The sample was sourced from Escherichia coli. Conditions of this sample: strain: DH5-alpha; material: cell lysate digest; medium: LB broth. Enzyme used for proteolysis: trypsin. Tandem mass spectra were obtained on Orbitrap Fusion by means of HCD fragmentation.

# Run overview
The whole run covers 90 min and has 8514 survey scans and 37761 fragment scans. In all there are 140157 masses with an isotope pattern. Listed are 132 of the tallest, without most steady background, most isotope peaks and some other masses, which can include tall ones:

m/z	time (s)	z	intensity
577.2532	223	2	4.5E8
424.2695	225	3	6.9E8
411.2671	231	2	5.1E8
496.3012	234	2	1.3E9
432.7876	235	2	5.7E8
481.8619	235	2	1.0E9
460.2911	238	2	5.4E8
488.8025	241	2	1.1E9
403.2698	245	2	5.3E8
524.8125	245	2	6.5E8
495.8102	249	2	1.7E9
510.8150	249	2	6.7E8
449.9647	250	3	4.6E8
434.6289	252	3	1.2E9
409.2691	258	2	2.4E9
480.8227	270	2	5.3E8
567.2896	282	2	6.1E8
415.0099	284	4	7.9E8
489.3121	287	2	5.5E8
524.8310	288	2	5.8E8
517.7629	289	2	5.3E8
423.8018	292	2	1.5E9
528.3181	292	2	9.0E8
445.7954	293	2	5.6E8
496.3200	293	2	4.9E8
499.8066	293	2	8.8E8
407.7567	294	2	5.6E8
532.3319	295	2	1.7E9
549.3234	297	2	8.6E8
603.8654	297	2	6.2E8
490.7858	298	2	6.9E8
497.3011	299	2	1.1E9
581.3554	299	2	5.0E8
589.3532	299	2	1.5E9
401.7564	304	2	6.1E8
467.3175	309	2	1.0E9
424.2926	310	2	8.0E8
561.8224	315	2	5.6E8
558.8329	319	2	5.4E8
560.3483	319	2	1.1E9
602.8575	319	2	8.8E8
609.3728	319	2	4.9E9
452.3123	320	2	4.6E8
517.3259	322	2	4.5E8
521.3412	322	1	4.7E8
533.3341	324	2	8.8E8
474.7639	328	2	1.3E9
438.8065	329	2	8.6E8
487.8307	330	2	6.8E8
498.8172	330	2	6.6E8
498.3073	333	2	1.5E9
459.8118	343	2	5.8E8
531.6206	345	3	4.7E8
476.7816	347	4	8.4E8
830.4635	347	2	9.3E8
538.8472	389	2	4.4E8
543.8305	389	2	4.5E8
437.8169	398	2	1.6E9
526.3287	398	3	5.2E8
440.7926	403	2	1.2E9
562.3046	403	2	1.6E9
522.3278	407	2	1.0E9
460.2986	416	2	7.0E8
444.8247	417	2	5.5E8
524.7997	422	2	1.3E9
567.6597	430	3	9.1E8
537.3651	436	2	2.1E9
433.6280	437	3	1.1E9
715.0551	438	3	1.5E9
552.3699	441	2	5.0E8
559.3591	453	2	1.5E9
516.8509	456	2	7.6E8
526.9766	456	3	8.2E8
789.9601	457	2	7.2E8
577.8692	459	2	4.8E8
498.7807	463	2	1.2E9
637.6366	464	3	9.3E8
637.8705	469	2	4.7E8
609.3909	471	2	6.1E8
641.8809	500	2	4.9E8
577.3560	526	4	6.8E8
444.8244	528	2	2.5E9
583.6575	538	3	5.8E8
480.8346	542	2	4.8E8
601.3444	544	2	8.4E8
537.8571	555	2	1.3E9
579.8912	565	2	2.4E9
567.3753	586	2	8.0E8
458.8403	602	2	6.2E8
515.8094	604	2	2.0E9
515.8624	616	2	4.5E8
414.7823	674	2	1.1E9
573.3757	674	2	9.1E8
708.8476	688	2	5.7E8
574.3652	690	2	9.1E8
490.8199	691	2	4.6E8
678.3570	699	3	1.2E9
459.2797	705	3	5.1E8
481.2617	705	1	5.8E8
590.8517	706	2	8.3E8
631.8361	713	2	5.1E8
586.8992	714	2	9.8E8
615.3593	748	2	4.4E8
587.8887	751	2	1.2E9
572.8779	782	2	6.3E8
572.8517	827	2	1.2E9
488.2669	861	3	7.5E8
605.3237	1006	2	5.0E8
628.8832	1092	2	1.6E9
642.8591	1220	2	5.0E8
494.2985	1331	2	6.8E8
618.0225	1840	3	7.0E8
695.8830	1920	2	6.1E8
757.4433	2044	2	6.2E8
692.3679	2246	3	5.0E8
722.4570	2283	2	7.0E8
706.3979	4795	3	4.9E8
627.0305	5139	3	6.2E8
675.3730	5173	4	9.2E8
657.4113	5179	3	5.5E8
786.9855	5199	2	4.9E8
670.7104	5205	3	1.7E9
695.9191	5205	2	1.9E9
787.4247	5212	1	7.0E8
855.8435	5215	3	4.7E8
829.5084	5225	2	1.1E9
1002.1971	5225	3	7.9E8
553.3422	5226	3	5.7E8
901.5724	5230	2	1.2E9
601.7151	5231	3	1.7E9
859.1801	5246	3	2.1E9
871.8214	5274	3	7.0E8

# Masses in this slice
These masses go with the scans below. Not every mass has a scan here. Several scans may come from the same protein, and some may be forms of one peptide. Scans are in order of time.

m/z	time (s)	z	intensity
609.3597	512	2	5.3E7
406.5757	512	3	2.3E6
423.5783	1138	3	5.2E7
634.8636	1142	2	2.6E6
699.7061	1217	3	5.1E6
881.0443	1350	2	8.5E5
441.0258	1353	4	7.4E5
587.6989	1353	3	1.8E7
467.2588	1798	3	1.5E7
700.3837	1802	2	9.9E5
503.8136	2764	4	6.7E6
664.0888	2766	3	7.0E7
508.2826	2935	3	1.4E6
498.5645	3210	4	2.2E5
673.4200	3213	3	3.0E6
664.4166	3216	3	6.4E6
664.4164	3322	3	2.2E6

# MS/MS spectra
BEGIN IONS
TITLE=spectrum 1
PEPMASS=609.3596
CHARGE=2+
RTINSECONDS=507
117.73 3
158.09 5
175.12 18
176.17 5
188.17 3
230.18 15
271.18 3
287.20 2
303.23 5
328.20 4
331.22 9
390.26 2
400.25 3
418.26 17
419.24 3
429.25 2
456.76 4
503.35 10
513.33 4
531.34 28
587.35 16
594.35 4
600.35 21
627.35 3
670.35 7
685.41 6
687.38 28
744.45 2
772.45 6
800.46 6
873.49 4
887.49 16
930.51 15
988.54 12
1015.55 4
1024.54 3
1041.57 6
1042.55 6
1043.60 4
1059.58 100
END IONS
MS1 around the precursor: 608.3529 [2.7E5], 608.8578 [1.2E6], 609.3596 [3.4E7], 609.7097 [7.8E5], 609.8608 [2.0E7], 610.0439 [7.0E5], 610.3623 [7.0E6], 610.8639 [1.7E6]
Rank 1: (tmt)-TSLPGSTGLR - 0.99
Protein: Aerobic glycerol-3-phosphate dehydrogenase (glpD, P13035)
Peak identities: {"687.38": "y7", "531.34": "b3", "600.35": "precursor-H2O(2+)", "175.12": "y1", "418.26": "b2", "887.49": "y9", "930.51": "b8", "503.35": "a3", "331.22": "b1", "670.35": "y7-NH3", "685.41": "b5", "772.45": "b6", "800.46": "y8", "303.23": "a1", "158.09": "y1-NH3", "873.49": "b7", "328.20": "y3-NH3", "1043.60": "b9", "513.33": "b3-H2O", "271.18": "y2-NH3", "400.25": "b2-H2O", "744.45": "a6", "429.25": "y4-NH3", "390.26": "a2"}

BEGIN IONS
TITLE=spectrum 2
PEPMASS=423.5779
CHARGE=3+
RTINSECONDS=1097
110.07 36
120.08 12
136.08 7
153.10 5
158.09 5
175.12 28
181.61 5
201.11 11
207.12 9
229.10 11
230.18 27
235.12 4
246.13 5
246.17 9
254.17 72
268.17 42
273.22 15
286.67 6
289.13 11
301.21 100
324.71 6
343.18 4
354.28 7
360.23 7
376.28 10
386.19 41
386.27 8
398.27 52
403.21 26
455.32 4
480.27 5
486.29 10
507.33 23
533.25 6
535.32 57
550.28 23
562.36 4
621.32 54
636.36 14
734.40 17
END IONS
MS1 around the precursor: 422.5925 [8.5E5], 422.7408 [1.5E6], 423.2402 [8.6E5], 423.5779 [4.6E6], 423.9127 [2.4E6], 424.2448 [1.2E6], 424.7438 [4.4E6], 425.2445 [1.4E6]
Rank 1: (tmt)-APHIAFPMR - 0.99
Protein: Aerobic glycerol-3-phosphate dehydrogenase (glpD, P13035)
Peak identities: {"301.21": "b1", "535.32": "b3", "621.32": "y5", "398.27": "b2", "268.17": "b3(2+)", "386.19": "y3-NH3", "110.07": "Imm-H", "175.12": "y1", "403.21": "y3", "507.33": "a3", "550.28": "y4", "734.40": "y6", "273.22": "a1", "120.08": "Imm-F", "289.13": "y2-NH3", "201.11": "int(PM-CO)", "229.10": "int(PM)", "207.12": "int(PH-CO)", "360.23": "b5(2+)", "324.71": "b4(2+)", "533.25": "y4-NH3", "158.09": "y1-NH3", "235.12": "int(PH)"}

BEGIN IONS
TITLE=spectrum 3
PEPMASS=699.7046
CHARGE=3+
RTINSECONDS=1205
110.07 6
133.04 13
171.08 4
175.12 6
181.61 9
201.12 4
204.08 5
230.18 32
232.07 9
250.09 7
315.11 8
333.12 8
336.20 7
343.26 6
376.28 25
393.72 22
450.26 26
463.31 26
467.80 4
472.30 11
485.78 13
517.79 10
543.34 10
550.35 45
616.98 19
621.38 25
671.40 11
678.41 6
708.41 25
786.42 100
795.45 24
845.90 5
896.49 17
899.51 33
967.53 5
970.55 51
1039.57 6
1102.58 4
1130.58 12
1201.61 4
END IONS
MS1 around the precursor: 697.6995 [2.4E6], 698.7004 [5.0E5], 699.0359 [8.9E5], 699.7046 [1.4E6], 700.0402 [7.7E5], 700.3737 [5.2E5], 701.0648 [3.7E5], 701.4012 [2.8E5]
Rank 1: (tmt)-LEAQDLAC(cam)ATSSASSK(tmt) - 0.99
Protein: Aerobic glycerol-3-phosphate dehydrogenase (glpD, P13035)
Peak identities: {"786.42": "b5", "970.55": "b7", "550.35": "y3", "899.51": "b6", "463.31": "y2", "376.28": "y1", "708.41": "y5", "621.38": "y4", "795.45": "y6", "896.49": "y7", "133.04": "Imm-C(cam)", "1130.58": "b8", "472.30": "b2", "671.40": "b4", "543.34": "b3", "232.07": "int(AC(cam))", "343.26": "b1", "204.08": "int(AC(cam)-CO)", "967.53": "y8", "1102.58": "a8", "1201.61": "b9"}

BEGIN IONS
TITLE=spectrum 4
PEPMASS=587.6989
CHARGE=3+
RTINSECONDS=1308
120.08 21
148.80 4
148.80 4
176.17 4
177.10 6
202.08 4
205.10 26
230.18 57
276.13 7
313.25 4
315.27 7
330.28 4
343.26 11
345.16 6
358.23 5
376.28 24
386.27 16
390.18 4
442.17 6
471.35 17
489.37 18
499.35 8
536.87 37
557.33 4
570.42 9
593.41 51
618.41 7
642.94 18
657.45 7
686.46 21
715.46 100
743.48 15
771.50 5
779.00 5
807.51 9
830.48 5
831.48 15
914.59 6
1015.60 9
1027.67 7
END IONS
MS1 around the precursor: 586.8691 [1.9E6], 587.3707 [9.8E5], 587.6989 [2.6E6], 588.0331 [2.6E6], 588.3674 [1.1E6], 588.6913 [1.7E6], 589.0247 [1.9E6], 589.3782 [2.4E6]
Rank 1: FGANSVLK(tmt)PEIK(tmt) - 0.99
Protein: Aerobic glycerol-3-phosphate dehydrogenase (glpD, P13035)
Peak identities: {"715.46": "y4", "593.41": "y6(2+)", "536.87": "y5(2+)", "205.10": "b2", "376.28": "y1", "686.46": "y8(2+)", "120.08": "Imm-F", "642.94": "y7(2+)", "489.37": "y2", "471.35": "y2-H2O", "743.48": "y9(2+)", "570.42": "int(VLK(tmt))", "807.51": "y11(2+)", "657.45": "int(SVLK(tmt))", "618.41": "y3", "276.13": "b3", "177.10": "a2", "358.23": "y4(2+)", "779.00": "y10(2+)", "202.08": "int(NS)", "390.18": "b4"}

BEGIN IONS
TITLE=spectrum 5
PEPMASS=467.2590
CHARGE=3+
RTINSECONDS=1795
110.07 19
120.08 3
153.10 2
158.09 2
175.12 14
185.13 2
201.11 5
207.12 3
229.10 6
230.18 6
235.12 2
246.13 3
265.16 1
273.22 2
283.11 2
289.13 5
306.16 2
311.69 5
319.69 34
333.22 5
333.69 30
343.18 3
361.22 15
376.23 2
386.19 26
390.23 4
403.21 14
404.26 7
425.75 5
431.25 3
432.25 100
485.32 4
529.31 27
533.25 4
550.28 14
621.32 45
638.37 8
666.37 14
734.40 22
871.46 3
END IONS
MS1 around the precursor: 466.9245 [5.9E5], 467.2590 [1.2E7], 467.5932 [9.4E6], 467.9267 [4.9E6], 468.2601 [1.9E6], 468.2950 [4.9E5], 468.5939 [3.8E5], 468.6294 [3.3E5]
Relative to scan 2, the neutral mass is about 131.04 Da heavier. Shared peaks include scan 2's y1, y3, y4, y5 and y6. Shifted by that mass, divided by the ion's charge: scan 2's b1 to 432.25 (b2 here), b2 to 529.31 (b3 here), b3 to 666.37 (b4 here), b3(2+) to 333.69 (b4(2+) here), b4(2+) to 390.23 (b5(2+) here).
Rank 1: (tmt)-MAPHIAFPMR - 0.99
Protein: Aerobic glycerol-3-phosphate dehydrogenase (glpD, P13035)
Peak identities: {"432.25": "b2", "621.32": "y5", "333.69": "b4(2+)", "529.31": "b3", "386.19": "y3-NH3", "734.40": "y6", "110.07": "Imm-H", "361.22": "b1", "666.37": "b4", "403.21": "y3", "175.12": "y1", "550.28": "y4", "638.37": "a4", "404.26": "a2", "229.10": "int(PM)", "201.11": "int(PM-CO)", "425.75": "b6(2+)", "333.22": "a1", "289.13": "y2-NH3", "390.23": "b5(2+)", "533.25": "y4-NH3", "871.46": "y7", "207.12": "int(PH-CO)", "120.08": "Imm-F", "158.09": "y1-NH3", "235.12": "int(PH)", "306.16": "y2", "185.13": "int(IA)"}

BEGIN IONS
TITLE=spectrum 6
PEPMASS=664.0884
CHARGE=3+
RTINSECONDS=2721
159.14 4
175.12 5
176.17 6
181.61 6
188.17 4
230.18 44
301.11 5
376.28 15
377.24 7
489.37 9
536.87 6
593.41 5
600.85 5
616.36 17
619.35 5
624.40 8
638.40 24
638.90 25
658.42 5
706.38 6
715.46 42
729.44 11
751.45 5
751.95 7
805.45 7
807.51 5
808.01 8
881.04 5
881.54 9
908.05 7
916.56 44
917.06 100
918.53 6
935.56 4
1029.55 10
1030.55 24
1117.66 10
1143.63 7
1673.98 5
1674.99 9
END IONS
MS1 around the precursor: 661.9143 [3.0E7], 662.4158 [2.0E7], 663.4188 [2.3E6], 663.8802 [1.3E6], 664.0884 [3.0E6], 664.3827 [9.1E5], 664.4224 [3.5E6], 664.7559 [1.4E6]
Relative to scan 4, this peptide measures about 229.17 Da heavier. The peaks in common include that scan's y1, y2, y4, y5(2+), y6(2+) and y11(2+). Moved by the same mass: scan 4's b4 to 619.35.
Rank 1: (tmt)-FGANSVLK(tmt)PEIK(tmt) - 0.99
Protein: Aerobic glycerol-3-phosphate dehydrogenase (glpD, P13035)
Peak identities: {"715.46": "y4", "638.90": "b8(2+) M+1", "638.40": "b8(2+)", "376.28": "y1", "489.37": "y2", "808.01": "y11(2+) M+1", "751.95": "b10(2+) M+1", "805.45": "b6", "377.24": "b1", "706.38": "b5", "918.53": "b7", "536.87": "y5(2+)", "619.35": "b4", "658.42": "precursor-NH3(3+)", "807.51": "y11(2+)", "593.41": "y6(2+)", "751.45": "b10(2+)"}

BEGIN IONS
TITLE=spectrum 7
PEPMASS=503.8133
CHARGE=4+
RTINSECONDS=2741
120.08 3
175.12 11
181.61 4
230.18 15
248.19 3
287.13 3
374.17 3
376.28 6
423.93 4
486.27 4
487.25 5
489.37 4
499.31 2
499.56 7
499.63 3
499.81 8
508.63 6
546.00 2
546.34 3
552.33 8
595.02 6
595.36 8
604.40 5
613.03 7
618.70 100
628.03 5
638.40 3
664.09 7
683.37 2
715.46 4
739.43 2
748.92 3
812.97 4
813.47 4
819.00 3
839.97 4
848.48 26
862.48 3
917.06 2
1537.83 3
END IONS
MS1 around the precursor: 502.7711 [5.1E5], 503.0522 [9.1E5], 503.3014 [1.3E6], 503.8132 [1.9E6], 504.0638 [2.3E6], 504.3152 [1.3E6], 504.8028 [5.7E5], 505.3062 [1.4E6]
Rank 1: (tmt)-FGANSVLK(tmt)PEIK(tmt) + a sodium ion in place of a proton (+21.982 Da) (site open) - 0.40; other - 0.60
Protein: Aerobic glycerol-3-phosphate dehydrogenase (glpD, P13035), if the peptide is right
Peak identities: {"499.81": "precursor-NH3(4+) M+1", "499.56": "precursor-NH3(4+)", "376.28": "y1", "604.40": "y6(2+)", "489.37": "y2", "546.34": "y11(3+) M+1", "120.08": "Imm-F", "638.40": "b8(2+)", "546.00": "y11(3+)", "499.31": "precursor-H2O(4+)"}

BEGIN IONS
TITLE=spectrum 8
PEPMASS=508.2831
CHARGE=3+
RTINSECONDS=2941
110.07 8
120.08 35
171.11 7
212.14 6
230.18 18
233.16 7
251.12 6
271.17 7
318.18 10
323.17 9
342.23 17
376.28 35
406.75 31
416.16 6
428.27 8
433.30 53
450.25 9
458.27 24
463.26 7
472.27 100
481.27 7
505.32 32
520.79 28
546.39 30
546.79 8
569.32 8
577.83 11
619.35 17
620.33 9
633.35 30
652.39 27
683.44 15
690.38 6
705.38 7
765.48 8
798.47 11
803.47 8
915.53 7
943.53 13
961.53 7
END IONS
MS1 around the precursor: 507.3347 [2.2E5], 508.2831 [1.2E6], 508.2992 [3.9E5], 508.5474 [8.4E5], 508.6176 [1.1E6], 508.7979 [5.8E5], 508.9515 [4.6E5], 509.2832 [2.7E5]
Rank 1: IGLFMYDHLGK(tmt) - 0.99
Protein: Aerobic glycerol-3-phosphate dehydrogenase (glpD, P13035)
Peak identities: {"472.27": "y6-H2O(2+)", "433.30": "y2", "376.28": "y1", "120.08": "Imm-F", "546.39": "y3", "342.23": "y4(2+)", "683.44": "y4", "943.53": "y6-H2O", "798.47": "y5", "318.18": "int(GLF)", "620.33": "y8(2+)", "546.79": "y7(2+)", "110.07": "Imm-H", "705.38": "y10(2+)", "961.53": "y6", "171.11": "b2", "481.27": "y6(2+)", "416.16": "int(YDH)"}

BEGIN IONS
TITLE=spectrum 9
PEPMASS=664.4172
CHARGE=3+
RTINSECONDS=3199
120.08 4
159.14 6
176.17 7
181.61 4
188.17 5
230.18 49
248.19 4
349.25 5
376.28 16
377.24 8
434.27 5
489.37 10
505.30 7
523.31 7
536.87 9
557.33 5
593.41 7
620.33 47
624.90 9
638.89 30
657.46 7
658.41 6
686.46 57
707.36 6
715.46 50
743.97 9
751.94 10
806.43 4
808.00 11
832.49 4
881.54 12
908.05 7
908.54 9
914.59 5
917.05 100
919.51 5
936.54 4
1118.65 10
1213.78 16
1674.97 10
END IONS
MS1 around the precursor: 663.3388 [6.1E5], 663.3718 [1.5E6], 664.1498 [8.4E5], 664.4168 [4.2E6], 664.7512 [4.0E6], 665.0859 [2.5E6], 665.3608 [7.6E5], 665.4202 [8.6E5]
Compared with scan 6, the neutral mass is about 0.99 Da heavier. Recurring here: that scan's b1, y1, y2, y4, y5(2+) and y6(2+). Shifted by that mass, divided by the ion's charge: scan 6's b4 to 620.33, b5 to 707.36, b6 to 806.43, b7 to 919.51, b8(2+) to 638.89.
Rank 1: (tmt)-FGAN(deam)SVLK(tmt)PEIK(tmt) - 0.99
Protein: Aerobic glycerol-3-phosphate dehydrogenase (glpD, P13035)
Peak identities: {"686.46": "y8(2+)", "715.46": "y4", "620.33": "b4", "638.89": "b8(2+)", "376.28": "y1", "808.00": "y11(2+)", "489.37": "y2", "751.94": "b10(2+)", "536.87": "y5(2+)", "743.97": "y9(2+)", "377.24": "b1", "593.41": "y6(2+)", "505.30": "b3", "657.46": "int(SVLK(tmt))", "658.41": "precursor-H2O(3+)", "707.36": "b5", "434.27": "b2", "349.25": "a1", "919.51": "b7", "806.43": "b6", "120.08": "Imm-F"}

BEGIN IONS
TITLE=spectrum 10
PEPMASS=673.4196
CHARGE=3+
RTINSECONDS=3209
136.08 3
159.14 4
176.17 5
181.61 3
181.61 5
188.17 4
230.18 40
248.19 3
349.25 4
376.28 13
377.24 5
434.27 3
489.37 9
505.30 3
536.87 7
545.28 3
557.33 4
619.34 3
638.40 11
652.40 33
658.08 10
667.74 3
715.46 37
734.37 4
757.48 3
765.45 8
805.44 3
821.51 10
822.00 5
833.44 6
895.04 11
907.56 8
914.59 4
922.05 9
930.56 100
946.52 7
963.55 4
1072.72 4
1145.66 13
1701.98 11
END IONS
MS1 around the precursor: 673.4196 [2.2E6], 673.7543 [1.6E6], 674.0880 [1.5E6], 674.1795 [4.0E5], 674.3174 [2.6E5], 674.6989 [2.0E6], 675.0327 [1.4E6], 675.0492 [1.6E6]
Relative to scan 6, this peptide measures about 27.99 Da heavier. Recurring here: that scan's b1, b4, y1, y2, y4 and y5(2+). Moved by the same mass, divided by the ion's charge: that scan's b5 to 734.37, b6 to 833.44, b7 to 946.52, b8(2+) to 652.40, b10(2+) to 765.45.
Rank 1: (tmt)-FGANS(fo)VLK(tmt)PEIK(tmt) - 0.90
Protein: Aerobic glycerol-3-phosphate dehydrogenase (glpD, P13035)
Peak identities: {"715.46": "y4", "652.40": "b8(2+)", "376.28": "y1", "821.51": "y11(2+)", "489.37": "y2", "765.45": "b10(2+)", "536.87": "y5(2+)", "946.52": "b7", "833.44": "b6", "377.24": "b1", "822.00": "b11(2+)", "734.37": "b5", "1072.72": "y5", "349.25": "a1", "434.27": "b2", "505.30": "b3", "757.48": "y9(2+)", "619.34": "b4", "667.74": "precursor-NH3(3+)", "805.44": "a6"}

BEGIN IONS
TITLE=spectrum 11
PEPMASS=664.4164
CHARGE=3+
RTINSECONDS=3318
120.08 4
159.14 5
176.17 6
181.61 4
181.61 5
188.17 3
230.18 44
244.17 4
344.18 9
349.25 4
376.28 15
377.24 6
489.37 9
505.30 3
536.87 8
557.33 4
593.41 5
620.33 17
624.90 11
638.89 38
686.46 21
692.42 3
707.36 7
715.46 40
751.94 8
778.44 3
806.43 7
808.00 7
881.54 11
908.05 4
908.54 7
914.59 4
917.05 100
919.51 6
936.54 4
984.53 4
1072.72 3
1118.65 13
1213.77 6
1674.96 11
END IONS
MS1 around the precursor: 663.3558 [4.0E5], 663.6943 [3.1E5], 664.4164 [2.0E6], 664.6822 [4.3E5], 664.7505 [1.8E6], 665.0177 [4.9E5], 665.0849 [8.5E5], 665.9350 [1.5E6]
The same precursor as scan 9, but 2 min later. The peaks in common include scan 9's b10(2+), y1, y2, y4, y5(2+), y6(2+), y8(2+) and y11(2+).
Rank 1: (tmt)-FGAN(deam)SVLK(tmt)PEIK(tmt) - 0.99
Protein: Aerobic glycerol-3-phosphate dehydrogenase (glpD, P13035)
Peak identities: {"715.46": "y4", "638.89": "b8(2+)", "686.46": "y8(2+)", "620.33": "b4", "376.28": "y1", "489.37": "y2", "751.94": "b10(2+)", "536.87": "y5(2+)", "808.00": "y11(2+)", "806.43": "b6", "707.36": "b5", "919.51": "b7", "377.24": "b1", "593.41": "y6(2+)", "120.08": "Imm-F", "349.25": "a1", "1072.72": "y5", "505.30": "b3", "778.44": "a6"}

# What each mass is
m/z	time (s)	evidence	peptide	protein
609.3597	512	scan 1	(tmt)-TSLPGSTGLR	glpD
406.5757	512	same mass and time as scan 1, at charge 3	(tmt)-TSLPGSTGLR	glpD
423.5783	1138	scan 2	(tmt)-APHIAFPMR	glpD
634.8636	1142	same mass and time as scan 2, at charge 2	(tmt)-APHIAFPMR	glpD
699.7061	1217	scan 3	(tmt)-LEAQDLAC(cam)ATSSASSK(tmt)	glpD
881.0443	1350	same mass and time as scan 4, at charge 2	FGANSVLK(tmt)PEIK(tmt)	glpD
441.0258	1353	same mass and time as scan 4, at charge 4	FGANSVLK(tmt)PEIK(tmt)	glpD
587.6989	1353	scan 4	FGANSVLK(tmt)PEIK(tmt)	glpD
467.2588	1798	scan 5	(tmt)-MAPHIAFPMR	glpD
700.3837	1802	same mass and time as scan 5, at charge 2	(tmt)-MAPHIAFPMR	glpD
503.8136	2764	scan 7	(tmt)-FGANSVLK(tmt)PEIK(tmt) with a sodium ion in place of a proton (+21.982 Da) (unlocalised) (only a guess)	glpD, if the peptide is right
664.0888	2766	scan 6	(tmt)-FGANSVLK(tmt)PEIK(tmt)	glpD
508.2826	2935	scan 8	IGLFMYDHLGK(tmt)	glpD
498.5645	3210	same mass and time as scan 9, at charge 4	(tmt)-FGAN(deam)SVLK(tmt)PEIK(tmt)	glpD
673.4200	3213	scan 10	(tmt)-FGANS(fo)VLK(tmt)PEIK(tmt)	glpD
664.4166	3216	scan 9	(tmt)-FGAN(deam)SVLK(tmt)PEIK(tmt)	glpD
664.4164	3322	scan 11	(tmt)-FGAN(deam)SVLK(tmt)PEIK(tmt)	glpD

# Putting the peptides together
- Scans 1, 2, 3, 4, 5, 6, 8, 9, 10 and 11: 6 peptides of Aerobic glycerol-3-phosphate dehydrogenase (glpD, P13035). These scans cover residues 32-47, 77-86, 103-113 and 115-136 of its 501 residues. Scan 7 may belong here too.